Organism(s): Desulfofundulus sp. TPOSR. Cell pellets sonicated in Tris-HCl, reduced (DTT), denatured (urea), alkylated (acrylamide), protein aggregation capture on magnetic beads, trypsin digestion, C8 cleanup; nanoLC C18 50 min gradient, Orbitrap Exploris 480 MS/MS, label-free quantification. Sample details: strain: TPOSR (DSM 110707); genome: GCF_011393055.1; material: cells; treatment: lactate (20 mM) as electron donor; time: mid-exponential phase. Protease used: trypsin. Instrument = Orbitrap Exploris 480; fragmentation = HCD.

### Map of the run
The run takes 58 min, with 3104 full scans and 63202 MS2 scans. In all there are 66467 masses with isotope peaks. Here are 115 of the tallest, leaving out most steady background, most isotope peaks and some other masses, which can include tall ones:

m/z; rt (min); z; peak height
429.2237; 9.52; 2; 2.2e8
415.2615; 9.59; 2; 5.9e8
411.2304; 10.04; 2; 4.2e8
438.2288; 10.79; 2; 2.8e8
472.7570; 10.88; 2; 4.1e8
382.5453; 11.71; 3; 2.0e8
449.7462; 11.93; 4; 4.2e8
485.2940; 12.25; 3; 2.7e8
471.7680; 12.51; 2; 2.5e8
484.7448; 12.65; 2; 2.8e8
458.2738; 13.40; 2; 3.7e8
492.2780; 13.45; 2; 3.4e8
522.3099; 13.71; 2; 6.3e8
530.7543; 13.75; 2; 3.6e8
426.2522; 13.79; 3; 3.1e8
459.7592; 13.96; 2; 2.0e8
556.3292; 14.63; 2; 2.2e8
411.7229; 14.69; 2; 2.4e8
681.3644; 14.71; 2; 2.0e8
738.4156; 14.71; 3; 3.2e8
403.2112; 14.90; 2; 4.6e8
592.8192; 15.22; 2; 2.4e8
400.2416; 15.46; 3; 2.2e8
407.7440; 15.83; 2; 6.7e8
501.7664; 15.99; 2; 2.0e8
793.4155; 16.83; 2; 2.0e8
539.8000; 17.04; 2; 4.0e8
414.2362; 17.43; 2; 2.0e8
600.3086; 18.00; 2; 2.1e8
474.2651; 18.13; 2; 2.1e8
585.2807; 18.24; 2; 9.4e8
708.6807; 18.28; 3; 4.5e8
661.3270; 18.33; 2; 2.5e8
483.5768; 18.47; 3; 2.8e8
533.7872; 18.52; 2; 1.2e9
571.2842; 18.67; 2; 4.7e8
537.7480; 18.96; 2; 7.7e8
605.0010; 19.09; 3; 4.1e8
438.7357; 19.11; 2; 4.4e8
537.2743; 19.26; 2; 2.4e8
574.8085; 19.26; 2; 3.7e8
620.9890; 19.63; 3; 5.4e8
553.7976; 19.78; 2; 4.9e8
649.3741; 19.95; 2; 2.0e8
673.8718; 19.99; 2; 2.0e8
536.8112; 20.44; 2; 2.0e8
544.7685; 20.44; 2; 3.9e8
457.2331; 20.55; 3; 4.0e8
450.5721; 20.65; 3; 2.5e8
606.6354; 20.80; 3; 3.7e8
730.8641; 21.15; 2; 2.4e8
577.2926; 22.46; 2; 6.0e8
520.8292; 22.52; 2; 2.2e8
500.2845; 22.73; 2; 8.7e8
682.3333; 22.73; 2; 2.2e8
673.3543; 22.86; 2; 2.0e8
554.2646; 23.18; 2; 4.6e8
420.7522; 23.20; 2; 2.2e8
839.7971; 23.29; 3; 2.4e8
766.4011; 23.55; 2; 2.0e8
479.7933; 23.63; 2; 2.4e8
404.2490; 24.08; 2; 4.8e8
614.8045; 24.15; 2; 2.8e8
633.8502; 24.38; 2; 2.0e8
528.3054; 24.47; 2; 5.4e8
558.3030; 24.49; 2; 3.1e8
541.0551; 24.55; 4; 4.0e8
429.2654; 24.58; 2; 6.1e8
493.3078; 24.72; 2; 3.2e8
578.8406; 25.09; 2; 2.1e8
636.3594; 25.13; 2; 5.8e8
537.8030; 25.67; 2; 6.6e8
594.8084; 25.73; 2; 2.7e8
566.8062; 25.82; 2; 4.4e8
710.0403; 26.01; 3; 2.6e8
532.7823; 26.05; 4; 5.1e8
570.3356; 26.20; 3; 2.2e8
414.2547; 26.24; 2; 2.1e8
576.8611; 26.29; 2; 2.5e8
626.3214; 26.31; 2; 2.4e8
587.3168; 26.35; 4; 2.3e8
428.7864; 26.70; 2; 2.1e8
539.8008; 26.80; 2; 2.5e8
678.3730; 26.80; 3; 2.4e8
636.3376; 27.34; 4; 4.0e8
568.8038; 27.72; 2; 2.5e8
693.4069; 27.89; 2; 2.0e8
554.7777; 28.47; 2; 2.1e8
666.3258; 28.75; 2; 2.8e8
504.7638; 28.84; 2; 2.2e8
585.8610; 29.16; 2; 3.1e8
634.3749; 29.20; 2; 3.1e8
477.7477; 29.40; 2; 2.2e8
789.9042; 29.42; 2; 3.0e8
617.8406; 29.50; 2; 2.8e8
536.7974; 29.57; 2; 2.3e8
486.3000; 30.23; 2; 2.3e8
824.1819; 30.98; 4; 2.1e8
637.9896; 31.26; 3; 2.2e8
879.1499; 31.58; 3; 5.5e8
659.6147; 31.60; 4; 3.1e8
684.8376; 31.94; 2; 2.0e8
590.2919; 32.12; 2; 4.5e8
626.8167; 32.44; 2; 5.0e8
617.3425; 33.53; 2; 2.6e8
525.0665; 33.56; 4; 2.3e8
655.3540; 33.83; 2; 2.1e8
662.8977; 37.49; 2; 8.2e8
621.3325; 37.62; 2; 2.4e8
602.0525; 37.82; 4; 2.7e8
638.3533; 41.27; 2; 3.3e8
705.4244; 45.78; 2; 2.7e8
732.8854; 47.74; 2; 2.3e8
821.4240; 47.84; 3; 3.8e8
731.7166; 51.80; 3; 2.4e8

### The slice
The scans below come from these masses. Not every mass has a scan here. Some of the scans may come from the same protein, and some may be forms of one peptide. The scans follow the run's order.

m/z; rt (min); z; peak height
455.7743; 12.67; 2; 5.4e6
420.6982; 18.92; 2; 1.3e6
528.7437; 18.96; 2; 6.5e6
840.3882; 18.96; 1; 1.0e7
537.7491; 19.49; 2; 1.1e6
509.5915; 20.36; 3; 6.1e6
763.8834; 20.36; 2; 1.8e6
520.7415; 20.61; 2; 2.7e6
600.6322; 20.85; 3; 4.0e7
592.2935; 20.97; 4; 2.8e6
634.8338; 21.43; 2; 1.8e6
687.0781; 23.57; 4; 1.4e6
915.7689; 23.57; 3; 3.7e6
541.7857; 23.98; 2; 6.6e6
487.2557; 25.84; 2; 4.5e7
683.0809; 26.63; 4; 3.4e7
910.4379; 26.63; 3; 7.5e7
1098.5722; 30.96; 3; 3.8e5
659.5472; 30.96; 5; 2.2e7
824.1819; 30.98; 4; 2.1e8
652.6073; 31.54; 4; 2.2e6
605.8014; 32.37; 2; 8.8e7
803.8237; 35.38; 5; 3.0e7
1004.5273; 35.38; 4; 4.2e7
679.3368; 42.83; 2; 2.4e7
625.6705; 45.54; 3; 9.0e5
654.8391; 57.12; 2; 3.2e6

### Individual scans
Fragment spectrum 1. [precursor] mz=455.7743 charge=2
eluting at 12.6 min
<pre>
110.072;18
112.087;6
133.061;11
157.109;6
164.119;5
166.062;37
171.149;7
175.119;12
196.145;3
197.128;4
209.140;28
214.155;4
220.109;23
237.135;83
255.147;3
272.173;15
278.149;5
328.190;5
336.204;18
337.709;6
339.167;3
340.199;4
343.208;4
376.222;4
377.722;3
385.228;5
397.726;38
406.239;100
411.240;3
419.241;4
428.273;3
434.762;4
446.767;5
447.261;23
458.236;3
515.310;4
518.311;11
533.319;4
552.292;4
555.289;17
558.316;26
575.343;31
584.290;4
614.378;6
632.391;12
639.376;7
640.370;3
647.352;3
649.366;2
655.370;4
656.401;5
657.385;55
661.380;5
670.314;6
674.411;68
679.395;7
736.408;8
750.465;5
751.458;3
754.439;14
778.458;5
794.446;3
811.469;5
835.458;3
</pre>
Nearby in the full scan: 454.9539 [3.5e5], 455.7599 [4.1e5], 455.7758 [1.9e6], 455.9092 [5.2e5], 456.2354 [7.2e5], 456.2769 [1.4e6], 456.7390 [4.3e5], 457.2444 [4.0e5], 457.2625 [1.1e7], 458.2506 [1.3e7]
Top candidate: VHVFRPR (99%)
Protein: Adenylylsulfate reductase subunit A (SAMN02745219_03058, A0A1M6L506, Desulfofundulus thermosubterraneus)
Annotation: 110.07 -> imm H, 112.09 -> imm R-17, 157.11 -> y1-18, 175.12 -> y1, 209.14 -> a2, 237.14 -> b2, 255.15 -> y2-17, 272.17 -> y2, 336.20 -> b3, 337.71 -> y5^2, 397.73 -> y6-17^2, 406.24 -> y6^2, 428.27 -> y3, 446.77 -> prec-18^2, 447.26 -> prec-17^2, 558.32 -> y4-17, 575.34 -> y4, 639.38 -> b5, 657.39 -> y5-17, 674.41 -> y5, 794.45 -> y6-17, 811.47 -> y6

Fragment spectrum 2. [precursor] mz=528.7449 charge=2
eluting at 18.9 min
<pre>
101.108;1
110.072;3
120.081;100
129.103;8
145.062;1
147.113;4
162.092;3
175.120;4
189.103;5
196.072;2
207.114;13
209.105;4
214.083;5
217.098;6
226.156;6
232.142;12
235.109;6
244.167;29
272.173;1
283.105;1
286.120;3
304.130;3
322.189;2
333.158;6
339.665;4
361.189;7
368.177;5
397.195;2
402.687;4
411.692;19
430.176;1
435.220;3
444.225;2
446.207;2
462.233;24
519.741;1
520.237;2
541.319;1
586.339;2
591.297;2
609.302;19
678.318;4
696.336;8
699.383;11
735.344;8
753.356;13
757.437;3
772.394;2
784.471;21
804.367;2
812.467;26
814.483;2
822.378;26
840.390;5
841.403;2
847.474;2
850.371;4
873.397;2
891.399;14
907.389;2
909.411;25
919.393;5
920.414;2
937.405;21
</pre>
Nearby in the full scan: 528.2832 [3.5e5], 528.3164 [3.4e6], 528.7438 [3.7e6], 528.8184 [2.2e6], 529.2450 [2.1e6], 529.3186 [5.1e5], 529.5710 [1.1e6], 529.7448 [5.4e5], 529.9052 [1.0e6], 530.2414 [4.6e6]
Top candidate: FSS(-h2o)GSFTEGR (90%)
Protein: Adenylylsulfate reductase subunit A (SAMN02745219_03058, A0A1M6L506, Desulfofundulus thermosubterraneus)
Annotation: 120.08 -> imm F, 145.06 -> GS internal, 175.12 -> y1, 196.07 -> SS(-h2o)G-18 internal, 207.11 -> a2, 214.08 -> SS(-h2o)G internal, 217.10 -> b2-18, 232.14 -> y2, 235.11 -> b2, 286.12 -> b3-18, 304.13 -> b3, 339.67 -> y6-18^2, 361.19 -> y3, 368.18 -> y7-18^2, 402.69 -> y8-18^2, 411.69 -> y8^2, 430.18 -> b5-18, 444.23 -> y4-18, 446.21 -> y9-18^2, 462.23 -> y4, 519.74 -> prec-18^2, 591.30 -> y5-18, 609.30 -> y5, 678.32 -> y6-18, 696.34 -> y6, 735.34 -> y7-18, 753.36 -> y7, 804.37 -> y8-18, 822.38 -> y8, 891.40 -> y9-18, 909.41 -> y9

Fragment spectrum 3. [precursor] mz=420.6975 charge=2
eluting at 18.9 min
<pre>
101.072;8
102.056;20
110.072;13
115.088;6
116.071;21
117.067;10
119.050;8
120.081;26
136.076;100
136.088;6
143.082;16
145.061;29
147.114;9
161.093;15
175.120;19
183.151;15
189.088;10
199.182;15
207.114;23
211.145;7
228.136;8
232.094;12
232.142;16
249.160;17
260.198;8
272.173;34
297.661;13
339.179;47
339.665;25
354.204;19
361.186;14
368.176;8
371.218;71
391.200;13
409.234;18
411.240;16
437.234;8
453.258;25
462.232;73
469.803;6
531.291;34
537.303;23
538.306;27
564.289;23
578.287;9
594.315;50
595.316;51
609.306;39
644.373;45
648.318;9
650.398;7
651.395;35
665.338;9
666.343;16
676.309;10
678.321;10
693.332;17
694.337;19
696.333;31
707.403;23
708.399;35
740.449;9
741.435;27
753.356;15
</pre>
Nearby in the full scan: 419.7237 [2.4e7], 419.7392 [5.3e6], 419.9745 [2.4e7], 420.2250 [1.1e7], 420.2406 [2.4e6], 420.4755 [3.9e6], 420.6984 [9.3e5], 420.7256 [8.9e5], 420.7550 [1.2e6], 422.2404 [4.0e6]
Compared with scan 2, this peptide measures about 216.09 Da lighter. Shared peaks include scan 2's y1, y2, y3, y4, y5, y6 and y7.
Top candidate: SGSFTEGR (99%)
Protein: Adenylylsulfate reductase subunit A (SAMN02745219_03058, A0A1M6L506, Desulfofundulus thermosubterraneus)
Annotation: 102.06 -> imm E, 117.07 -> a2, 120.08 -> imm F, 145.06 -> b2, 175.12 -> y1, 232.09 -> b3, 232.14 -> y2, 339.67 -> y6-18^2, 361.19 -> y3, 368.18 -> y7-18^2, 462.23 -> y4, 609.31 -> y5, 678.32 -> y6-18, 696.33 -> y6, 753.36 -> y7

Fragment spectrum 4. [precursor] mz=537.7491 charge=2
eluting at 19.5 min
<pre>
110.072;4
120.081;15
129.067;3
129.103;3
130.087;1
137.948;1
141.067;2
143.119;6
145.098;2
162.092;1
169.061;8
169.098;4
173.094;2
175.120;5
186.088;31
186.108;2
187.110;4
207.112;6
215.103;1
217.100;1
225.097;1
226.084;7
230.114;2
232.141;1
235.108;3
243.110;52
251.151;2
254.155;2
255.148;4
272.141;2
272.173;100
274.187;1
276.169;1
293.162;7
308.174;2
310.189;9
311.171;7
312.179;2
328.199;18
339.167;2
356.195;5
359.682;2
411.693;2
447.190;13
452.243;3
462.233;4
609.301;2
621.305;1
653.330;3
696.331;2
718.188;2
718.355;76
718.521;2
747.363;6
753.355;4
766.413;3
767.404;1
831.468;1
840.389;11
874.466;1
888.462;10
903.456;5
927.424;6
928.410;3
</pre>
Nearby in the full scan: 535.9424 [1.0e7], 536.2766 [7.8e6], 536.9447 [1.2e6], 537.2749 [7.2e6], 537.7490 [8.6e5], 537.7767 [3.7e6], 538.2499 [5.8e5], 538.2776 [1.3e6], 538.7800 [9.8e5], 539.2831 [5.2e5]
Against scan 2, this peptide measures about 18.01 Da heavier. Shared peaks include scan 2's b2, y1, y2, y4, y5, y6 and y7. Moved by the same mass: that scan's y8 to 840.39, y9 to 927.42.
Top candidate: FSSGSFTEGR (90%)
Protein: Adenylylsulfate reductase subunit A (SAMN02745219_03058, A0A1M6L506, Desulfofundulus thermosubterraneus)
Annotation: 120.08 -> imm F, 175.12 -> y1, 207.11 -> a2, 217.10 -> b2-18, 232.14 -> y2, 235.11 -> b2, 411.69 -> y8-18^2, 462.23 -> y4, 609.30 -> y5, 696.33 -> y6, 753.36 -> y7, 840.39 -> y8, 927.42 -> y9
Likely co-fragmented peptide: GQGIPAYDPR (2+), giving 186.09 -> b2, 243.11 -> b3, 272.17 -> y2, 356.20 -> b4, 621.31 -> y5, 718.36 -> y6, 888.46 -> y8

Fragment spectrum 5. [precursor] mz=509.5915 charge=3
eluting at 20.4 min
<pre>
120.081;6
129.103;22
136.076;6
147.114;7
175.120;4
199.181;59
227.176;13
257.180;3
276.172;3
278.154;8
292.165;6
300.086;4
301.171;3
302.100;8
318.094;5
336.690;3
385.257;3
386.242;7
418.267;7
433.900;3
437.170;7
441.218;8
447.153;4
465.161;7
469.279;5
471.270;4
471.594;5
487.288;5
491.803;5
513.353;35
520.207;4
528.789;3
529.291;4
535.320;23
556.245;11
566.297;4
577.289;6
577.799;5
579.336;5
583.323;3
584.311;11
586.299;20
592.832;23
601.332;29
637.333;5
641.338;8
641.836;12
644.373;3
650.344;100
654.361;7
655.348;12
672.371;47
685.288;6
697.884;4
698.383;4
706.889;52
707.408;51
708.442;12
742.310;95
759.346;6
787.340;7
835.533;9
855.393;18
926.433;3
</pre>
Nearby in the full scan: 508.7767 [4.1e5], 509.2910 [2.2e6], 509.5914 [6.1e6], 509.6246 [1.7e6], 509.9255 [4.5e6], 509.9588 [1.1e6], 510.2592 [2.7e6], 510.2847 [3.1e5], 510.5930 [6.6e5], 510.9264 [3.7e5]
Top candidate: KSVATNALGEDYMK (99%)
Protein: Adenylylsulfate reductase subunit A (SAMN02745219_03058, A0A1M6L506, Desulfofundulus thermosubterraneus)
Annotation: 129.10 -> y1-18, 136.08 -> imm Y, 147.11 -> y1, 278.15 -> y2, 292.17 -> b6-18^2, 301.17 -> b6^2, 302.10 -> GED internal, 336.69 -> b7^2, 386.24 -> b4, 441.22 -> y3, 465.16 -> GEDY internal, 469.28 -> b5-18, 487.29 -> b5, 556.25 -> y4, 583.32 -> b6-18, 584.31 -> b6-17, 601.33 -> b6, 644.37 -> a7, 654.36 -> b7-18, 655.35 -> b7-17, 672.37 -> b7, 685.29 -> y5, 742.31 -> y6, 855.39 -> y7, 926.43 -> y8

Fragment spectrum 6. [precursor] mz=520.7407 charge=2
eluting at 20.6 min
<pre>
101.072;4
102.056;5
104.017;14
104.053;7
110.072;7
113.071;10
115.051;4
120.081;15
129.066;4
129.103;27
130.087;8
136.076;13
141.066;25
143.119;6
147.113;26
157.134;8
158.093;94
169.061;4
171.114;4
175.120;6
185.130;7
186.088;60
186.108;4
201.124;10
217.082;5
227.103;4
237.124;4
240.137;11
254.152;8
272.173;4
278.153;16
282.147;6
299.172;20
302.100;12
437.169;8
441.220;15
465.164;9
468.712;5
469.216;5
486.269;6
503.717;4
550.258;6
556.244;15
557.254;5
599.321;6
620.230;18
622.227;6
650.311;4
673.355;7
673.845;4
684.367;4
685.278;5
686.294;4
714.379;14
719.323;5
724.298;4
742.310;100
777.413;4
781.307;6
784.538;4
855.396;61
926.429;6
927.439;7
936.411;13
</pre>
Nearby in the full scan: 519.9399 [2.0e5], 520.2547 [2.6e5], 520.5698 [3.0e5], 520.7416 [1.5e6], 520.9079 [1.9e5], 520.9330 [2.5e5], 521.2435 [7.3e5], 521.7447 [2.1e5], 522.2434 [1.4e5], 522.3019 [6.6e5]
Compared with scan 5, the neutral mass is about 486.29 Da lighter. Recurring here: scan 5's y1, y2, y3, y4, y5, y6, y7 and y8. Shifted by that mass: scan 5's b7 to 186.09 (b2 here).
Top candidate: NALGEDYMK (99%)
Protein: Adenylylsulfate reductase subunit A (SAMN02745219_03058, A0A1M6L506, Desulfofundulus thermosubterraneus)
Annotation: 102.06 -> imm E, 104.05 -> imm M, 129.10 -> y1-18, 130.09 -> y1-17, 136.08 -> imm Y, 143.12 -> LG-28 internal, 147.11 -> y1, 157.13 -> AL-28 internal, 158.09 -> a2, 169.06 -> b2-17, 171.11 -> LG internal, 185.13 -> AL internal, 186.09 -> b2, 278.15 -> y2, 282.15 -> b3-17, 299.17 -> b3, 302.10 -> GED internal, 441.22 -> y3, 465.16 -> GEDY internal, 556.24 -> y4, 685.28 -> y5, 724.30 -> y6-18, 742.31 -> y6, 855.40 -> y7, 926.43 -> y8, 927.44 -> y8 isotope

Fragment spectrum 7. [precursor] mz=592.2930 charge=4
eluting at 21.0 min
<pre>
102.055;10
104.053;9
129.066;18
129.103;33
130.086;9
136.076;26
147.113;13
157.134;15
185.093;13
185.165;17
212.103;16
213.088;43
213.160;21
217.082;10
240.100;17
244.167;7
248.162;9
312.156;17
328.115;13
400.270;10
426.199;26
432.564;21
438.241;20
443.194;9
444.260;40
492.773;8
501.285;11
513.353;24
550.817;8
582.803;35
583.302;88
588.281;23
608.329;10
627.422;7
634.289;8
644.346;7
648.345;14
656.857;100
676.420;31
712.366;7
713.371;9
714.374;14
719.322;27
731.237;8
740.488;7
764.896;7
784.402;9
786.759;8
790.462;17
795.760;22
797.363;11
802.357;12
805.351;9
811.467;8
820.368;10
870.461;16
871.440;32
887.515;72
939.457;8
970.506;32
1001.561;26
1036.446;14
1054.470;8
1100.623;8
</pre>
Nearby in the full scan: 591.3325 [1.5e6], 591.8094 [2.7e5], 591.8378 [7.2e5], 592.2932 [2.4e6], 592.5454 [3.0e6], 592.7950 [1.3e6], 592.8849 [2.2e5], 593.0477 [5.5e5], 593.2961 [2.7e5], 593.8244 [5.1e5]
Top candidate: EQYKGMTTDPDVNPNYIRPK (99%)
Protein: Adenylylsulfate reductase subunit A (SAMN02745219_03058, A0A1M6L506, Desulfofundulus thermosubterraneus)
Annotation: 102.06 -> a1, 104.05 -> imm M, 129.10 -> y1-18, 130.09 -> y1-17, 136.08 -> imm Y, 147.11 -> y1, 185.09 -> DP-28 internal, 212.10 -> NP internal, 213.09 -> DP internal, 217.08 -> TD internal, 240.10 -> b2-18, 244.17 -> y2, 312.16 -> PDV internal, 328.12 -> DPD internal, 400.27 -> y3, 426.20 -> PDVN internal, 438.24 -> y11^3, 444.26 -> y7^2, 492.77 -> y8-17^2, 501.29 -> y8^2, 513.35 -> y4, 550.82 -> y9^2, 588.28 -> b5-18, 608.33 -> y10^2, 648.35 -> y11-17^2, 656.86 -> y11^2, 676.42 -> y5, 714.37 -> y12^2, 719.32 -> b6-18, 764.90 -> y13^2, 790.46 -> y6, 820.37 -> b7-18, 887.52 -> y7, 1001.56 -> y8, 1036.45 -> b9-18, 1054.47 -> b9, 1100.62 -> y9

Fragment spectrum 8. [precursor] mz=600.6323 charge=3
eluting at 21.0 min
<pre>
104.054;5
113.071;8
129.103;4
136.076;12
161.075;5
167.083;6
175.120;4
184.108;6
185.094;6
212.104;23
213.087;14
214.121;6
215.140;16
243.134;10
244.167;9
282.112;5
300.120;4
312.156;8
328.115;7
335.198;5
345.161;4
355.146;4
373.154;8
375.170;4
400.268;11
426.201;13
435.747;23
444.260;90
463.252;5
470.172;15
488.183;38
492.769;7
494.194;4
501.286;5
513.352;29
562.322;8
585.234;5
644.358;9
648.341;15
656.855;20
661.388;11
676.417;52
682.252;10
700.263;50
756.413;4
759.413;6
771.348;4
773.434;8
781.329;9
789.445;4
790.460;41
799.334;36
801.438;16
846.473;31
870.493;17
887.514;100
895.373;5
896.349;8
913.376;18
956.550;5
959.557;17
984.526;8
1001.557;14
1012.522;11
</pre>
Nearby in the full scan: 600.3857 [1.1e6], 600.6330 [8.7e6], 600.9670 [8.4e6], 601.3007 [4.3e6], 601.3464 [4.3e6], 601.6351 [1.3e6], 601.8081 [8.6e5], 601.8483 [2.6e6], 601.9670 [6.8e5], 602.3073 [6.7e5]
Top candidate: GMTT(-h2o)DPDVNPNYIRPK (40%) / GMT(-h2o)TDPDVNPNYIRPK (35%) / GMTTD(-h2o)PDVNPNYIRPK (10%)
Positional isomers that this scan does not fully resolve.
Protein: Adenylylsulfate reductase subunit A (SAMN02745219_03058, A0A1M6L506, Desulfofundulus thermosubterraneus)
Annotation for the leading candidate: 104.05 -> imm M, 129.10 -> y1-18, 136.08 -> imm Y, 161.08 -> a2, 167.08 -> TT(-h2o)-18 internal, 184.11 -> NP-28 internal, 185.09 -> TT(-h2o) internal, 212.10 -> NP internal, 213.09 -> DP internal, 214.12 -> VN internal, 244.17 -> y2, 282.11 -> TT(-h2o)D-18 internal, 300.12 -> TT(-h2o)D internal, 312.16 -> PDV internal, 328.12 -> DPD internal, 345.16 -> a4, 355.15 -> b4-18, 373.15 -> b4, 375.17 -> PNY internal, 400.27 -> y3, 426.20 -> PDVN internal, 435.75 -> y7-17^2, 444.26 -> y7^2, 470.17 -> b5-18, 488.18 -> b5, 492.77 -> y8-17^2, 501.29 -> y8^2, 513.35 -> y4, 585.23 -> b6, 644.36 -> PNYIR internal, 648.34 -> y11-17^2, 656.86 -> y11^2, 676.42 -> y5, 682.25 -> b7-18, 700.26 -> b7, 773.43 -> y6-17, 781.33 -> b8-18, 790.46 -> y6, 799.33 -> b8, 870.49 -> y7-17, 887.51 -> y7, 895.37 -> b9-18, 896.35 -> b9-17, 913.38 -> b9, 984.53 -> y8-17, 1001.56 -> y8

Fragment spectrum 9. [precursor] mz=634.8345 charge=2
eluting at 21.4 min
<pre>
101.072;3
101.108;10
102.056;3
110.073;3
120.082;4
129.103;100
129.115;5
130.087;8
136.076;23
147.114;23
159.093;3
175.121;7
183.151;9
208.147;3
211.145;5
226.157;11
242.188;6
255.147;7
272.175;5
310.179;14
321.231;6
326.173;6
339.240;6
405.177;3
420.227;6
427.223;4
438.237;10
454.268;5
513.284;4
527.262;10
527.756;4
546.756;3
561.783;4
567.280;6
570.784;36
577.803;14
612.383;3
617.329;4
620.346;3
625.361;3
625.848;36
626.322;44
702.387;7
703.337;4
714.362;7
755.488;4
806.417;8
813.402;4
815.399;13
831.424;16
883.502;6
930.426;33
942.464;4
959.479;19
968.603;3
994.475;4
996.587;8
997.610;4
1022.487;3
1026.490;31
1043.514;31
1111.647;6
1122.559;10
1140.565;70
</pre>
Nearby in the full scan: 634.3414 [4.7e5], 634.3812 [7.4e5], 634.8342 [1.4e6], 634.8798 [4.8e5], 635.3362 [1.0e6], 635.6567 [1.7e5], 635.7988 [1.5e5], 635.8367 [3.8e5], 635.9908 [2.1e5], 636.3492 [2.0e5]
Top candidate: KPLDTFEQYK (99%)
Protein: Adenylylsulfate reductase subunit A (SAMN02745219_03058, A0A1M6L506, Desulfofundulus thermosubterraneus)
Annotation: 101.07 -> imm Q, 101.11 -> a1, 102.06 -> imm E, 120.08 -> imm F, 129.10 -> y1-18, 130.09 -> y1-17, 136.08 -> imm Y, 147.11 -> y1, 183.15 -> PL-28 internal, 208.15 -> b2-18, 211.15 -> PL internal, 226.16 -> b2, 310.18 -> y2, 321.23 -> b3-18, 326.17 -> PLD internal, 339.24 -> b3, 405.18 -> FEQ internal, 420.23 -> y3-18, 427.22 -> PLDT internal, 438.24 -> y3, 454.27 -> b4, 561.78 -> b9^2, 567.28 -> y4, 570.78 -> y9^2, 626.32 -> prec-17^2, 702.39 -> b6, 703.34 -> PLDTFE internal, 714.36 -> y5, 815.40 -> y6, 831.42 -> b7, 930.43 -> y7, 942.46 -> b8-17, 959.48 -> b8, 1026.49 -> y8-17, 1043.51 -> y8, 1122.56 -> b9, 1140.57 -> y9

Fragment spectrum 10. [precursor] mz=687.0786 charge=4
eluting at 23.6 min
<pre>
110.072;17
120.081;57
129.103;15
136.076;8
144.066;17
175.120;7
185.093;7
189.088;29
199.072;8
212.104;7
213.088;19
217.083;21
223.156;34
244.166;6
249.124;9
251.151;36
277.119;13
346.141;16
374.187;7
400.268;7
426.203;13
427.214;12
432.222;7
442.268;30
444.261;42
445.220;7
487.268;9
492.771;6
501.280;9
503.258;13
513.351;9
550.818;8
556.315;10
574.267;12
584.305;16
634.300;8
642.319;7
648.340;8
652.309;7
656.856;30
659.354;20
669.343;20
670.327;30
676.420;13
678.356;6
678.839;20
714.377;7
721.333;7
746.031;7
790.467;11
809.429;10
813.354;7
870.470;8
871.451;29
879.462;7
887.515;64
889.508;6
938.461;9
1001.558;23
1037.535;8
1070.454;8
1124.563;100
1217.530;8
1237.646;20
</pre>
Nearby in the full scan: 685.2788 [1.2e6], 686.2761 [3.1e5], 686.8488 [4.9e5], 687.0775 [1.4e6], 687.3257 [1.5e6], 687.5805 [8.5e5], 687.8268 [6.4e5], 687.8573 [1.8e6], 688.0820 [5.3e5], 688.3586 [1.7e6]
Compared with scan 7, this peptide measures about 379.14 Da heavier. The peaks in common include that scan's y6, y7, y7^2, y8, y8^2, y9^2, y11^2 and y12^2.
Top candidate: DTFEQYKGM(ox)TTDPDVNPNYIRPK (99%)
Protein: Adenylylsulfate reductase subunit A (SAMN02745219_03058, A0A1M6L506, Desulfofundulus thermosubterraneus)
Annotation: 120.08 -> imm F, 129.10 -> y1-18, 136.08 -> imm Y, 189.09 -> a2, 199.07 -> b2-18, 217.08 -> b2, 244.17 -> y2, 346.14 -> b3-18, 400.27 -> y3, 426.20 -> PDVN internal, 444.26 -> y7^2, 492.77 -> y8-17^2, 501.28 -> y8^2, 513.35 -> y4, 550.82 -> y9^2, 648.34 -> y11-17^2, 656.86 -> y11^2, 676.42 -> y5, 714.38 -> y12^2, 790.47 -> y6, 887.52 -> y7, 1001.56 -> y8, 1217.53 -> b10

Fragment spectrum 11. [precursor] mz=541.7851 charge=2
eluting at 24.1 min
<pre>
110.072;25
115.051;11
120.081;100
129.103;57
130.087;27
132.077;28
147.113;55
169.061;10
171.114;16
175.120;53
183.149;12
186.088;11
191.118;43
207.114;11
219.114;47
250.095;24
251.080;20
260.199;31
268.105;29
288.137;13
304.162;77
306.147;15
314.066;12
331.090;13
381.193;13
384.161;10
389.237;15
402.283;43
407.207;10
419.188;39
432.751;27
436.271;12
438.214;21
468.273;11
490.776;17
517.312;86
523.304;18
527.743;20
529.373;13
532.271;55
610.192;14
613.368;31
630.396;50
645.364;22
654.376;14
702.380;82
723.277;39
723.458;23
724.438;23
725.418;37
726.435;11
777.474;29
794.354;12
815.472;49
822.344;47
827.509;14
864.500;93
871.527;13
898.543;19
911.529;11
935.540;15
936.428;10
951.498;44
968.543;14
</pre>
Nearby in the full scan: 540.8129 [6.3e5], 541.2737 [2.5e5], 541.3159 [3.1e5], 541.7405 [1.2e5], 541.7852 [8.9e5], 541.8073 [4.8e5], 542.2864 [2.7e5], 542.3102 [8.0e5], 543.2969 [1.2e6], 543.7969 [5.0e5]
Top candidate: NH(ox)LGLIDER (75%)
Protein: Adenylylsulfate reductase subunit A (SAMN02745219_03058, A0A1M6L506, Desulfofundulus thermosubterraneus), if the peptide is right
Annotation: 110.07 -> imm H, 175.12 -> y1, 250.10 -> b2-18, 251.08 -> b2-17, 268.11 -> b2, 304.16 -> y2, 381.19 -> b3, 419.19 -> y3, 438.21 -> b4, 532.27 -> y4, 645.36 -> y5, 702.38 -> y6, 815.47 -> y7, 951.50 -> y8-17

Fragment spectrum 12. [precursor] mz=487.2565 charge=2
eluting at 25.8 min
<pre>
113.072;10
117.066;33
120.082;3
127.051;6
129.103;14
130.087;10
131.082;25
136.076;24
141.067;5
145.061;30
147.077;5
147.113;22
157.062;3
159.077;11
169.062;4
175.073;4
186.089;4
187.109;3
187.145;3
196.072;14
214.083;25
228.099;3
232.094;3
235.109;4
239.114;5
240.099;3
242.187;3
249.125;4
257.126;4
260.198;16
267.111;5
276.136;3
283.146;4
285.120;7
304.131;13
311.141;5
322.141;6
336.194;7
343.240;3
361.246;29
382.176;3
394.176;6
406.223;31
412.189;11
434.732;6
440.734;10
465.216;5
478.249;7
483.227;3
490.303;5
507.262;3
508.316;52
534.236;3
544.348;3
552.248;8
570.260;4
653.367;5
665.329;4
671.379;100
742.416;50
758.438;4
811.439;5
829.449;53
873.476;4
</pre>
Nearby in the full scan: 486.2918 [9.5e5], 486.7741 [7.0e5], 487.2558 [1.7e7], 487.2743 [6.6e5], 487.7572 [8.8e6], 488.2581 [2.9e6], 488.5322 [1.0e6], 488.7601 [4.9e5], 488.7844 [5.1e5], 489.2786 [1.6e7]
Top candidate: GSSAYFTLK (99%)
Protein: Adenylylsulfate reductase subunit A (SAMN02745219_03058, A0A1M6L506, Desulfofundulus thermosubterraneus)
Annotation: 117.07 -> a2, 120.08 -> imm F, 127.05 -> b2-18, 129.10 -> y1-18, 130.09 -> y1-17, 131.08 -> SA-28 internal, 136.08 -> imm Y, 141.07 -> SA-18 internal, 145.06 -> b2, 147.08 -> SS-28 internal, 147.11 -> y1, 157.06 -> SS-18 internal, 159.08 -> SA internal, 175.07 -> SS internal, 214.08 -> b3-18, 232.09 -> b3, 235.11 -> AY internal, 242.19 -> y2-18, 249.13 -> FT internal, 260.20 -> y2, 283.15 -> YF-28 internal, 285.12 -> b4-18, 304.13 -> SAY-18 internal, 311.14 -> YF internal, 322.14 -> SAY internal, 336.19 -> y5^2, 343.24 -> y3-18, 361.25 -> y3, 382.18 -> AYF internal, 394.18 -> YFT-18 internal, 406.22 -> y7-18^2, 412.19 -> YFT internal, 478.25 -> prec-18^2, 483.23 -> AYFT internal, 490.30 -> y4-18, 508.32 -> y4, 653.37 -> y5-18, 671.38 -> y5, 742.42 -> y6, 811.44 -> y7-18, 829.45 -> y7

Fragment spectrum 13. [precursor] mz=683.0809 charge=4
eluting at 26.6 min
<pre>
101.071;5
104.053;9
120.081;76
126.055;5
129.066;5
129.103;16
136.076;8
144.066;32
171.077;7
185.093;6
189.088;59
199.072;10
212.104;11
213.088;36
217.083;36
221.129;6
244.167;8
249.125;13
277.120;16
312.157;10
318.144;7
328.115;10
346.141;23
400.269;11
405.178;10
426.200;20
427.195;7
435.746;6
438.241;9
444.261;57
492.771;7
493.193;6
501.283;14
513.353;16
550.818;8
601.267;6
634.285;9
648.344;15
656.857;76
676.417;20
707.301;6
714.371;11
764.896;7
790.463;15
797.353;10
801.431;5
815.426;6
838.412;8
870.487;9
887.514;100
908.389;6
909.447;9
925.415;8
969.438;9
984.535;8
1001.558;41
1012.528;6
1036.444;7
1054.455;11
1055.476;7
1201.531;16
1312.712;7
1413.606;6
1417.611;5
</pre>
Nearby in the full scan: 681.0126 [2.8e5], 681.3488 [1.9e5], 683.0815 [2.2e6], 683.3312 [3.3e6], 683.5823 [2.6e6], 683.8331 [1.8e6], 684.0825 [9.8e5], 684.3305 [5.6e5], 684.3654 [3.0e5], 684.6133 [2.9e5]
Compared with scan 10, this peptide measures about 15.99 Da lighter. Shared peaks include that scan's y6, y7, y7^2, y8, y8^2, y9^2, y11^2 and y12^2. Shifted by that mass: that scan's b10 to 1201.53.
Top candidate: DTFEQYKGMTTDPDVNPNYIRPK (99%)
Protein: Adenylylsulfate reductase subunit A (SAMN02745219_03058, A0A1M6L506, Desulfofundulus thermosubterraneus)
Annotation: 101.07 -> imm Q, 104.05 -> imm M, 120.08 -> imm F, 129.10 -> y1-18, 136.08 -> imm Y, 185.09 -> DP-28 internal, 189.09 -> a2, 199.07 -> b2-18, 212.10 -> NP internal, 213.09 -> DP internal, 217.08 -> b2, 221.13 -> TF-28 internal, 244.17 -> y2, 249.13 -> TF internal, 277.12 -> FE internal, 312.16 -> PDV internal, 328.12 -> DPD internal, 346.14 -> b3-18, 400.27 -> y3, 405.18 -> FEQ internal, 426.20 -> PDVN internal, 435.75 -> y7-17^2, 438.24 -> y11^3, 444.26 -> y7^2, 492.77 -> y8-17^2, 493.19 -> b4, 501.28 -> y8^2, 513.35 -> y4, 550.82 -> y9^2, 601.27 -> b10^2, 648.34 -> y11-17^2, 656.86 -> y11^2, 676.42 -> y5, 714.37 -> y12^2, 764.90 -> y13^2, 790.46 -> y6, 815.43 -> y14^2, 838.41 -> y21^3, 870.49 -> y7-17, 887.51 -> y7, 909.45 -> y16^2, 969.44 -> b8, 984.54 -> y8-17, 1001.56 -> y8, 1201.53 -> b10, 1312.71 -> y11, 1417.61 -> b12

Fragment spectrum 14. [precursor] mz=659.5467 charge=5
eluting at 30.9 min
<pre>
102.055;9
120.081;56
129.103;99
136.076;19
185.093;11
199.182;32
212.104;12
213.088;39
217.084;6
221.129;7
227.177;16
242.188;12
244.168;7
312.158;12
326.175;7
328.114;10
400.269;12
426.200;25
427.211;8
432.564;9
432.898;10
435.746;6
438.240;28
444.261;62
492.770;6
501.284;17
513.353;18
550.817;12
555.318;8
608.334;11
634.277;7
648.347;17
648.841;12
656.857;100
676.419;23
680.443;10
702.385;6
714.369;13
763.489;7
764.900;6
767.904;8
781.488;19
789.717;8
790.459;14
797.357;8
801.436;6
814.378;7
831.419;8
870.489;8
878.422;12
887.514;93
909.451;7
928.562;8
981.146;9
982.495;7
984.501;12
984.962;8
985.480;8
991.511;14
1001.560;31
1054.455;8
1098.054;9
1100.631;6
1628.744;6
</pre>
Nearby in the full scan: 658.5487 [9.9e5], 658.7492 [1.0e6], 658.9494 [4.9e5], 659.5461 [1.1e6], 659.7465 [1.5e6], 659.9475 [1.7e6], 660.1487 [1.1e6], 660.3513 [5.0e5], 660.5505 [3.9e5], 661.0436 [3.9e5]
Compared with scan 13, this peptide measures about 564.40 Da heavier. Recurring here: scan 13's y8, y8^2, y9^2, y11^2, y11^3, y12^2, y13^2 and y16^2. Moved by the same mass: that scan's b2 to 781.49 (b7 here).
Top candidate: VLKPLD(me)TFEQYKGMTTDPDVNPNYIRPK (60%) / VLK(me)PLDTFEQYKGMTTDPDVNPNYIRPK (15%)
Positional isomers that this scan does not fully resolve.
Protein: Adenylylsulfate reductase subunit A (SAMN02745219_03058, A0A1M6L506, Desulfofundulus thermosubterraneus), if the peptide is right
Annotation for the leading candidate: 102.06 -> imm E, 120.08 -> imm F, 129.10 -> y1-18, 136.08 -> imm Y, 185.09 -> DP-28 internal, 212.10 -> NP internal, 213.09 -> DP internal, 217.08 -> TD internal, 242.19 -> LK internal, 244.17 -> y2, 312.16 -> PDV internal, 328.11 -> DPD internal, 400.27 -> y3, 426.20 -> PDVN internal, 435.75 -> y7-17^2, 438.24 -> y11^3, 444.26 -> y7^2, 492.77 -> y8-17^2, 501.28 -> y8^2, 513.35 -> y4, 550.82 -> y9^2, 608.33 -> y10^2, 648.35 -> y11-17^2, 656.86 -> y11^2, 676.42 -> y5, 680.44 -> b6, 714.37 -> y12^2, 764.90 -> y13^2, 781.49 -> b7, 790.46 -> y6, 870.49 -> y7-17, 887.51 -> y7, 909.45 -> y16^2, 928.56 -> b8, 982.50 -> b17-18^2, 991.51 -> b17^2, 1001.56 -> y8, 1100.63 -> y9

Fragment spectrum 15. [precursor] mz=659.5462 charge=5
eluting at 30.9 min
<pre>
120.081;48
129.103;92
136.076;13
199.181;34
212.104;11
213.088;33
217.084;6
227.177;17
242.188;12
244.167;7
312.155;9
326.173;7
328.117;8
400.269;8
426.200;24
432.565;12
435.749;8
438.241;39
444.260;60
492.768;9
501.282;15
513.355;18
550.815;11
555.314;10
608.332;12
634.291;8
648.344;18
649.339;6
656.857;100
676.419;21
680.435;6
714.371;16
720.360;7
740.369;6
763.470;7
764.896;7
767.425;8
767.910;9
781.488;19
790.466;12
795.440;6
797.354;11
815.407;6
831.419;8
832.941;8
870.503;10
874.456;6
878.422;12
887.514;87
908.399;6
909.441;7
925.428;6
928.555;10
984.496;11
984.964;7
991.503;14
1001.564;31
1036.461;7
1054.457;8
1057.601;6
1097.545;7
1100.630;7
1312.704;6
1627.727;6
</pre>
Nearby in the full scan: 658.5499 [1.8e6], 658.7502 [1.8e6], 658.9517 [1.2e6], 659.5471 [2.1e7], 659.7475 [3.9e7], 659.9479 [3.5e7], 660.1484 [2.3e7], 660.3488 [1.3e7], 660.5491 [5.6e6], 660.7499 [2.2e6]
Compared with scan 13, the neutral mass is about 564.40 Da heavier. Shared peaks include scan 13's y8^2, y9^2, y11, y11^2, y11^3, y12^2, y13^2 and y16^2. Moved by the same mass: that scan's b2 to 781.49 (b7 here), b4 to 1057.60 (b9 here).
Top candidate: VLKPLD(me)TFEQYKGMTTDPDVNPNYIRPK (60%) / VLK(me)PLDTFEQYKGMTTDPDVNPNYIRPK (15%)
Positional isomers that this scan does not fully resolve.
Protein: Adenylylsulfate reductase subunit A (SAMN02745219_03058, A0A1M6L506, Desulfofundulus thermosubterraneus), if the peptide is right
Annotation for the leading candidate: 120.08 -> imm F, 129.10 -> y1-18, 136.08 -> imm Y, 212.10 -> NP internal, 213.09 -> DP internal, 217.08 -> TD internal, 242.19 -> LK internal, 244.17 -> y2, 312.16 -> PDV internal, 328.12 -> DPD internal, 400.27 -> y3, 426.20 -> PDVN internal, 435.75 -> y7-17^2, 438.24 -> y11^3, 444.26 -> y7^2, 492.77 -> y8-17^2, 501.28 -> y8^2, 513.36 -> y4, 550.82 -> y9^2, 608.33 -> y10^2, 648.34 -> y11-17^2, 649.34 -> y17^3, 656.86 -> y11^2, 676.42 -> y5, 680.44 -> b6, 714.37 -> y12^2, 763.47 -> b7-18, 764.90 -> y13^2, 767.43 -> b13^2, 781.49 -> b7, 790.47 -> y6, 832.94 -> b14^2, 874.46 -> b15-18^2, 887.51 -> y7, 909.44 -> y16^2, 928.56 -> b8, 991.50 -> b17^2, 1001.56 -> y8, 1057.60 -> b9, 1097.55 -> b19^2, 1100.63 -> y9, 1312.70 -> y11

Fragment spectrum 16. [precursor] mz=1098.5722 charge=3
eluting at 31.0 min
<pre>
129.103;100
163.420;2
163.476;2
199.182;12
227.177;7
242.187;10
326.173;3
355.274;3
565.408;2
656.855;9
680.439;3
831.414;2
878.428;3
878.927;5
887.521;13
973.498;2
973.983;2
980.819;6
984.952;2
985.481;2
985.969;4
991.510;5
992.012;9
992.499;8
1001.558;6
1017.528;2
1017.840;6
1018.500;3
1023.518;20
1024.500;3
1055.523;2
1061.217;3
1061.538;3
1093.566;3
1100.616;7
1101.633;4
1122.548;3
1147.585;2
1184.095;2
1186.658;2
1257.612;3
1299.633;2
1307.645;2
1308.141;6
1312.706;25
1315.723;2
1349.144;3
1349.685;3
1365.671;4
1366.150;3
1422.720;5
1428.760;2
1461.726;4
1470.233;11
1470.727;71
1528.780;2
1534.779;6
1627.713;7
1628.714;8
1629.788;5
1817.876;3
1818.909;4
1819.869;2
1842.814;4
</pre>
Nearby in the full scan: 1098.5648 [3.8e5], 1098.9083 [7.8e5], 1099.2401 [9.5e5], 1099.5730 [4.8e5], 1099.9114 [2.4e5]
Top candidate: unknown

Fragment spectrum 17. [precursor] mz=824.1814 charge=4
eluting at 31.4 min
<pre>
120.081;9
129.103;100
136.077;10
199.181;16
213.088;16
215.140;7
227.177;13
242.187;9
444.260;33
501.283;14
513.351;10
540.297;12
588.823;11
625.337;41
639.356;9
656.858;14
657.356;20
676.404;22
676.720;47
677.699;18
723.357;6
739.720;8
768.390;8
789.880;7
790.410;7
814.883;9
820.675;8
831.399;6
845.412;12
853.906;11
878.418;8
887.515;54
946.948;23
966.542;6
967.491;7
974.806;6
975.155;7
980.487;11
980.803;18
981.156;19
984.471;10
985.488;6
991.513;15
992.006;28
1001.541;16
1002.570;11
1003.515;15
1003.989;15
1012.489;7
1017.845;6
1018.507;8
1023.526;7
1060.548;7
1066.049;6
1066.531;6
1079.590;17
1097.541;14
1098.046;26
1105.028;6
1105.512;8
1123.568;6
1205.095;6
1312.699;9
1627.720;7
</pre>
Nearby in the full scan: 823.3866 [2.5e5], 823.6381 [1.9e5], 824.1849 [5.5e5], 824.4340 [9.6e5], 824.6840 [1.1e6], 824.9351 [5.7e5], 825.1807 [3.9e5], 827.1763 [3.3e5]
Top candidate: VLKPLDTFEQYKGMTTD(me)PDVNPNYIRPK (20%) / VLKPLD(me)TFEQYKGMTTDPDVNPNYIRPK (5%) / VLKPLDTFEQYK(me)GMTTDPDVNPNYIRPK (5%)
Positional isomers that this scan does not fully resolve.
Protein: Adenylylsulfate reductase subunit A (SAMN02745219_03058, A0A1M6L506, Desulfofundulus thermosubterraneus), if the peptide is right
Annotation for the leading candidate: 120.08 -> imm F, 129.10 -> y1-18, 136.08 -> imm Y, 444.26 -> y7^2, 501.28 -> y8^2, 513.35 -> y4, 656.86 -> y11^2, 657.36 -> y11^2 isotope, 676.40 -> y5, 887.52 -> y7, 980.49 -> y17^2, 991.51 -> b17^2, 992.01 -> b17^2 isotope, 1001.54 -> y8, 1097.54 -> b19^2, 1098.05 -> b19^2 isotope, 1312.70 -> y11

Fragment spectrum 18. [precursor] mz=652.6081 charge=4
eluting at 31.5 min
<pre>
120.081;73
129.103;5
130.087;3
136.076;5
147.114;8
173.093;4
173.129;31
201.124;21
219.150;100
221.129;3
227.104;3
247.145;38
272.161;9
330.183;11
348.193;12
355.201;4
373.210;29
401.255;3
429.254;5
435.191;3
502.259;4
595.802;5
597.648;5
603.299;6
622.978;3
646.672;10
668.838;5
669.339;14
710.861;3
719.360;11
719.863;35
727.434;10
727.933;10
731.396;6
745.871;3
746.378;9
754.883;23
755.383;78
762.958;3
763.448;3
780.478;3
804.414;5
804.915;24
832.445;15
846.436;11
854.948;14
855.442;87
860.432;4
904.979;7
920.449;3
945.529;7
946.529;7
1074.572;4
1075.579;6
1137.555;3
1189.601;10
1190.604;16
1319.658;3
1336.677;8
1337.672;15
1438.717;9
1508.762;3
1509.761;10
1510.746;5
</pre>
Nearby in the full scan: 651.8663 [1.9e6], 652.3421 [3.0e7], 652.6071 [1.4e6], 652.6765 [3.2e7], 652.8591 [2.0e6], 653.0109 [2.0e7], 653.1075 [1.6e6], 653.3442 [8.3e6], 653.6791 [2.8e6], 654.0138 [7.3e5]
Top candidate: unknown

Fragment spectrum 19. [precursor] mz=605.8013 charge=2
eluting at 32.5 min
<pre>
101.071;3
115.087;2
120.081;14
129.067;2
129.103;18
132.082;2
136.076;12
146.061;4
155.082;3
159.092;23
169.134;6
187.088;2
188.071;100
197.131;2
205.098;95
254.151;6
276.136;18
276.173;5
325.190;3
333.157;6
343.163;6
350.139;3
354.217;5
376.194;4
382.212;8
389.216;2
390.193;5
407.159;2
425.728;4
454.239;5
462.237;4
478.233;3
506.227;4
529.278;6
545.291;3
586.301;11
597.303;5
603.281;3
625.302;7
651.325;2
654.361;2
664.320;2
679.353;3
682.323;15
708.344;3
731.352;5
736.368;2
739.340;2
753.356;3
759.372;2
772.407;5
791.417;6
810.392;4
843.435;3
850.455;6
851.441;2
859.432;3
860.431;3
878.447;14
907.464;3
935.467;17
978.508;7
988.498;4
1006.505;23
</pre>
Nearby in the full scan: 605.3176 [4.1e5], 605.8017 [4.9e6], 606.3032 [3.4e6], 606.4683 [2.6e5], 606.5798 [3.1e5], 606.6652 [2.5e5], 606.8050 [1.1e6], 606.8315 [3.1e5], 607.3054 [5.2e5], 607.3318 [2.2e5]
Top candidate: FKDAYGPVGAW (98%)
Protein: Adenylylsulfate reductase subunit A (SAMN02745219_03058, A0A1M6L506, Desulfofundulus thermosubterraneus)
Annotation: 101.07 -> GA-28 internal, 120.08 -> imm F, 129.07 -> GA internal, 136.08 -> imm Y, 155.08 -> GP internal, 159.09 -> imm W, 169.13 -> PV-28 internal, 187.09 -> y1-18, 197.13 -> PV internal, 205.10 -> y1, 254.15 -> GPV internal, 276.14 -> y2, 276.17 -> b2, 325.19 -> PVGA internal, 333.16 -> y3, 350.14 -> DAY internal, 390.19 -> b7^2, 407.16 -> DAYG internal, 462.24 -> b4, 478.23 -> KDAY internal, 529.28 -> y5, 586.30 -> y6, 597.30 -> a5, 625.30 -> b5, 682.32 -> b6, 850.46 -> a8, 860.43 -> b8-18, 878.45 -> b8, 935.47 -> b9, 978.51 -> a10, 988.50 -> b10-18, 1006.51 -> b10

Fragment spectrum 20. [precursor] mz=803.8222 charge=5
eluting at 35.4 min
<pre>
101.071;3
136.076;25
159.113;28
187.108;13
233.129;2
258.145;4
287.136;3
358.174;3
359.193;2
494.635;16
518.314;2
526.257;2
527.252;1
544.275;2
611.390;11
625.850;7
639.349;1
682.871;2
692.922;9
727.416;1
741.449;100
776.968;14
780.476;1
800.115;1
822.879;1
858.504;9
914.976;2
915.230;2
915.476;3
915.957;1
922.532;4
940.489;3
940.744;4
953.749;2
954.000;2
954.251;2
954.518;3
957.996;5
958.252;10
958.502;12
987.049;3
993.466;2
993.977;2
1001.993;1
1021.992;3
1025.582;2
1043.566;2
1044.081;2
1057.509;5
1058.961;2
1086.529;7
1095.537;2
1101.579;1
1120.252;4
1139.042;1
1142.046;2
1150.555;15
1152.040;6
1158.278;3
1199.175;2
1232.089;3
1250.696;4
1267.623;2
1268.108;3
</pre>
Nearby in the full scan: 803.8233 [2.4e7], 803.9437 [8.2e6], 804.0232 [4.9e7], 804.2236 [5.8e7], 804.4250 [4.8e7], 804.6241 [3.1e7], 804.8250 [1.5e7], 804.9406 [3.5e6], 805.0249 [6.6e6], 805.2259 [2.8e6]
Top candidate: SVATNALGEDYMKTHPDVLEQYAPYGLTK(ac)PIPANLR (90%)
Protein: Adenylylsulfate reductase subunit A (SAMN02745219_03058, A0A1M6L506, Desulfofundulus thermosubterraneus)
Annotation: 101.07 -> imm Q, 136.08 -> imm Y, 159.11 -> a2, 187.11 -> b2, 258.15 -> b3, 287.14 -> ATN internal, 358.17 -> ATNA internal, 359.19 -> b4, 526.26 -> b6-18, 527.25 -> b6-17, 544.28 -> b6, 639.35 -> b7-18, 780.48 -> y7, 1021.99 -> b19^2, 1043.57 -> y18^2, 1086.53 -> b20^2, 1120.25 -> y29^3, 1142.05 -> b21-17^2, 1150.56 -> b21^2, 1232.09 -> b22^2

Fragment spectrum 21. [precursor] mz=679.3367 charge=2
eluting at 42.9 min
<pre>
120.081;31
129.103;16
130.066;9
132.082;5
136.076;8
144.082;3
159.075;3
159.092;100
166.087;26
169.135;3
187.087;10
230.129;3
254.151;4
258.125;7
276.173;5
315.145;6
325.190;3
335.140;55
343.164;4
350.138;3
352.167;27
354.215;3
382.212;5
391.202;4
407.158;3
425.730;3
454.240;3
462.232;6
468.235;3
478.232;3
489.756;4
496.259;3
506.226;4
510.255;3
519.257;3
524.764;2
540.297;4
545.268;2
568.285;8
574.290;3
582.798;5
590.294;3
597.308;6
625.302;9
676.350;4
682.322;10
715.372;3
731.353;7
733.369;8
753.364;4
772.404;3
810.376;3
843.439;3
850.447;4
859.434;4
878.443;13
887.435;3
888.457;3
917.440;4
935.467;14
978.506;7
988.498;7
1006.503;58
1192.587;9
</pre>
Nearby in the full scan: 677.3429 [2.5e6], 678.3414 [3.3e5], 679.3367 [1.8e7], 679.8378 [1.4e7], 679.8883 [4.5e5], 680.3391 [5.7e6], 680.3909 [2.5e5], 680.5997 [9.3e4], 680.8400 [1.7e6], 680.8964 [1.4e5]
Compared with scan 19, the neutral mass is about 147.07 Da heavier. Recurring here: that scan's b2, b4, b5, b6, b8, b9 and b10. Moved by the same mass: scan 19's y1 to 352.17 (y2 here), y5 to 676.35 (y6 here), y6 to 733.37 (y7 here).
Top candidate: FKDAYGPVGAWF (99%)
Protein: Adenylylsulfate reductase subunit A (SAMN02745219_03058, A0A1M6L506, Desulfofundulus thermosubterraneus)
Annotation: 120.08 -> imm F, 136.08 -> imm Y, 159.09 -> imm W, 166.09 -> y1, 230.13 -> AW-28 internal, 254.15 -> GPV internal, 258.13 -> AW internal, 276.17 -> b2, 315.15 -> GAW internal, 325.19 -> PVGA internal, 350.14 -> DAY internal, 352.17 -> y2, 391.20 -> b3, 407.16 -> DAYG internal, 462.23 -> b4, 468.24 -> b9^2, 478.23 -> KDAY internal, 597.31 -> a5, 625.30 -> b5, 676.35 -> y6, 682.32 -> b6, 733.37 -> y7, 850.45 -> a8, 878.44 -> b8, 935.47 -> b9, 978.51 -> a10, 988.50 -> b10-18, 1006.50 -> b10, 1192.59 -> b11

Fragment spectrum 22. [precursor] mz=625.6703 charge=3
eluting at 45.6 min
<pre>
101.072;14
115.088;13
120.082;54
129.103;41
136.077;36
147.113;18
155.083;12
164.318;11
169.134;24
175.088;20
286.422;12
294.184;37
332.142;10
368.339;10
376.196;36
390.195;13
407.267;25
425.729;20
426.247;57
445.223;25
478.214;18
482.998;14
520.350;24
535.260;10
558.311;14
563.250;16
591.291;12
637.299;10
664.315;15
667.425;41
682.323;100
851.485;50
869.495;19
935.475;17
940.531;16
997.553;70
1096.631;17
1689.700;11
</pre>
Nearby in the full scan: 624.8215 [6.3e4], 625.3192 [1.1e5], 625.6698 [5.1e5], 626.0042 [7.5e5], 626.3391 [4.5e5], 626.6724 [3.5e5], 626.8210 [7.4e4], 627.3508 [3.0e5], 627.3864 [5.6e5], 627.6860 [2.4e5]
Relative to scan 21, the neutral mass is about 517.33 Da heavier. Recurring here: that scan's b6 and b9. Shifted by that mass: scan 21's y2 to 869.50 (y6 here).
Top candidate: FKDAYGPVGAW(ox)FLLFK (90%)
Protein: Adenylylsulfate reductase subunit A (SAMN02745219_03058, A0A1M6L506, Desulfofundulus thermosubterraneus)
Annotation: 120.08 -> imm F, 129.10 -> y1-18, 136.08 -> imm Y, 147.11 -> y1, 155.08 -> GP internal, 294.18 -> y2, 390.20 -> b7^2, 407.27 -> y3, 478.21 -> GAW(ox)F internal, 520.35 -> y4, 664.32 -> b6-18, 667.43 -> y5, 682.32 -> b6, 869.50 -> y6, 935.48 -> b9, 940.53 -> y7, 997.55 -> y8, 1096.63 -> y9

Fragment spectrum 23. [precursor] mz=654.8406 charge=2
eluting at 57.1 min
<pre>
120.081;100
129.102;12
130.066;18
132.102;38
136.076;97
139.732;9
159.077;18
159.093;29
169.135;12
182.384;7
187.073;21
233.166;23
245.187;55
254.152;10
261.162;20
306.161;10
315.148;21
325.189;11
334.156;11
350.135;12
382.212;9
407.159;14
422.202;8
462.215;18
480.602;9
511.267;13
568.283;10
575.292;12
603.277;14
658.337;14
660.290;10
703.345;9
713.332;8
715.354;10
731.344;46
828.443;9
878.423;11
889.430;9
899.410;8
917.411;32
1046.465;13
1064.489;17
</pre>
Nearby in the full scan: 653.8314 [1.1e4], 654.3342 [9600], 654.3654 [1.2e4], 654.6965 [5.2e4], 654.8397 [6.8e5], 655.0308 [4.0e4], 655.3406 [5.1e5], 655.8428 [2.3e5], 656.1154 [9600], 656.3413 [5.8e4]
Top candidate: DAYGPVGAWFLL (99%)
Protein: Adenylylsulfate reductase subunit A (SAMN02745219_03058, A0A1M6L506, Desulfofundulus thermosubterraneus)
Annotation: 120.08 -> imm F, 132.10 -> y1, 136.08 -> imm Y, 159.08 -> a2, 159.09 -> imm W, 187.07 -> b2, 233.17 -> FL-28 internal, 245.19 -> y2, 254.15 -> GPV internal, 261.16 -> FL internal, 306.16 -> WF-28 internal, 315.15 -> GAW internal, 325.19 -> PVGA internal, 334.16 -> WF internal, 350.14 -> b3, 407.16 -> b4, 462.22 -> GAWF internal, 511.27 -> PVGAW internal, 603.28 -> b6, 658.34 -> PVGAWF internal, 660.29 -> b7, 703.35 -> a8, 713.33 -> b8-18, 731.34 -> b8, 889.43 -> a9, 899.41 -> b9-18, 917.41 -> b9, 1046.47 -> b10-18, 1064.49 -> b10

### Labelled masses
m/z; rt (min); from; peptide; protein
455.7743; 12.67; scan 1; VHVFRPR; Adenylylsulfate reductase subunit A (A0A1M6L506)
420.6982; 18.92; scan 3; SGSFTEGR; Adenylylsulfate reductase subunit A (A0A1M6L506)
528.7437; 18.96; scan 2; FSS(-h2o)GSFTEGR; Adenylylsulfate reductase subunit A (A0A1M6L506)
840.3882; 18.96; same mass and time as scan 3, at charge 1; SGSFTEGR; Adenylylsulfate reductase subunit A (A0A1M6L506)
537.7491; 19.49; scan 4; FSSGSFTEGR; Adenylylsulfate reductase subunit A (A0A1M6L506)
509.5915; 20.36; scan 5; KSVATNALGEDYMK; Adenylylsulfate reductase subunit A (A0A1M6L506)
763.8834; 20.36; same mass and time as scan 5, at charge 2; KSVATNALGEDYMK; Adenylylsulfate reductase subunit A (A0A1M6L506)
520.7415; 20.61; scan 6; NALGEDYMK; Adenylylsulfate reductase subunit A (A0A1M6L506)
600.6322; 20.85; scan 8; GMTT(-h2o)DPDVNPNYIRPK (site uncertain); Adenylylsulfate reductase subunit A (A0A1M6L506)
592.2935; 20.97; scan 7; EQYKGMTTDPDVNPNYIRPK; Adenylylsulfate reductase subunit A (A0A1M6L506)
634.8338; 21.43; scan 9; KPLDTFEQYK; Adenylylsulfate reductase subunit A (A0A1M6L506)
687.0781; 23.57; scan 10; DTFEQYKGM(ox)TTDPDVNPNYIRPK; Adenylylsulfate reductase subunit A (A0A1M6L506)
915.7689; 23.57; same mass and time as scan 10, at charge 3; DTFEQYKGM(ox)TTDPDVNPNYIRPK; Adenylylsulfate reductase subunit A (A0A1M6L506)
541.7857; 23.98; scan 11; NH(ox)LGLIDER (uncertain); Adenylylsulfate reductase subunit A (A0A1M6L506), if the peptide is right
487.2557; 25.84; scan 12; GSSAYFTLK; Adenylylsulfate reductase subunit A (A0A1M6L506)
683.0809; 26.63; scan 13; DTFEQYKGMTTDPDVNPNYIRPK; Adenylylsulfate reductase subunit A (A0A1M6L506)
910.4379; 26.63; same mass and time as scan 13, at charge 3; DTFEQYKGMTTDPDVNPNYIRPK; Adenylylsulfate reductase subunit A (A0A1M6L506)
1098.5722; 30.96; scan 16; unknown; -
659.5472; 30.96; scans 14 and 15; VLKPLD(me)TFEQYKGMTTDPDVNPNYIRPK (uncertain); Adenylylsulfate reductase subunit A (A0A1M6L506), if the peptide is right
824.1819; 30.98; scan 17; VLKPLDTFEQYKGMTTD(me)PDVNPNYIRPK (only a guess); Adenylylsulfate reductase subunit A (A0A1M6L506), if the peptide is right
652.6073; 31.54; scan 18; unknown; -
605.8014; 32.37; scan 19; FKDAYGPVGAW; Adenylylsulfate reductase subunit A (A0A1M6L506)
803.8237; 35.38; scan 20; SVATNALGEDYMKTHPDVLEQYAPYGLTK(ac)PIPANLR; Adenylylsulfate reductase subunit A (A0A1M6L506)
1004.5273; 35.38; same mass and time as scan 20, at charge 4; SVATNALGEDYMKTHPDVLEQYAPYGLTK(ac)PIPANLR; Adenylylsulfate reductase subunit A (A0A1M6L506)
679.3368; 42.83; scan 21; FKDAYGPVGAWF; Adenylylsulfate reductase subunit A (A0A1M6L506)
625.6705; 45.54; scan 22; FKDAYGPVGAW(ox)FLLFK; Adenylylsulfate reductase subunit A (A0A1M6L506)
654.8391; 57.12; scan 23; DAYGPVGAWFLL; Adenylylsulfate reductase subunit A (A0A1M6L506)

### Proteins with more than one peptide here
- Scans 1, 2, 3, 4, 5, 6, 7, 8, 9, 10, 12, 13, 19, 20, 21, 22 and 23: 15 peptides of Adenylylsulfate reductase subunit A (SAMN02745219_03058, A0A1M6L506, Desulfofundulus thermosubterraneus). These scans cover residues 203-209, 226-234, 251-302, 435-444 and 477-502 of its 627 residues. Scans 11, 14, 15 and 17 may belong here too.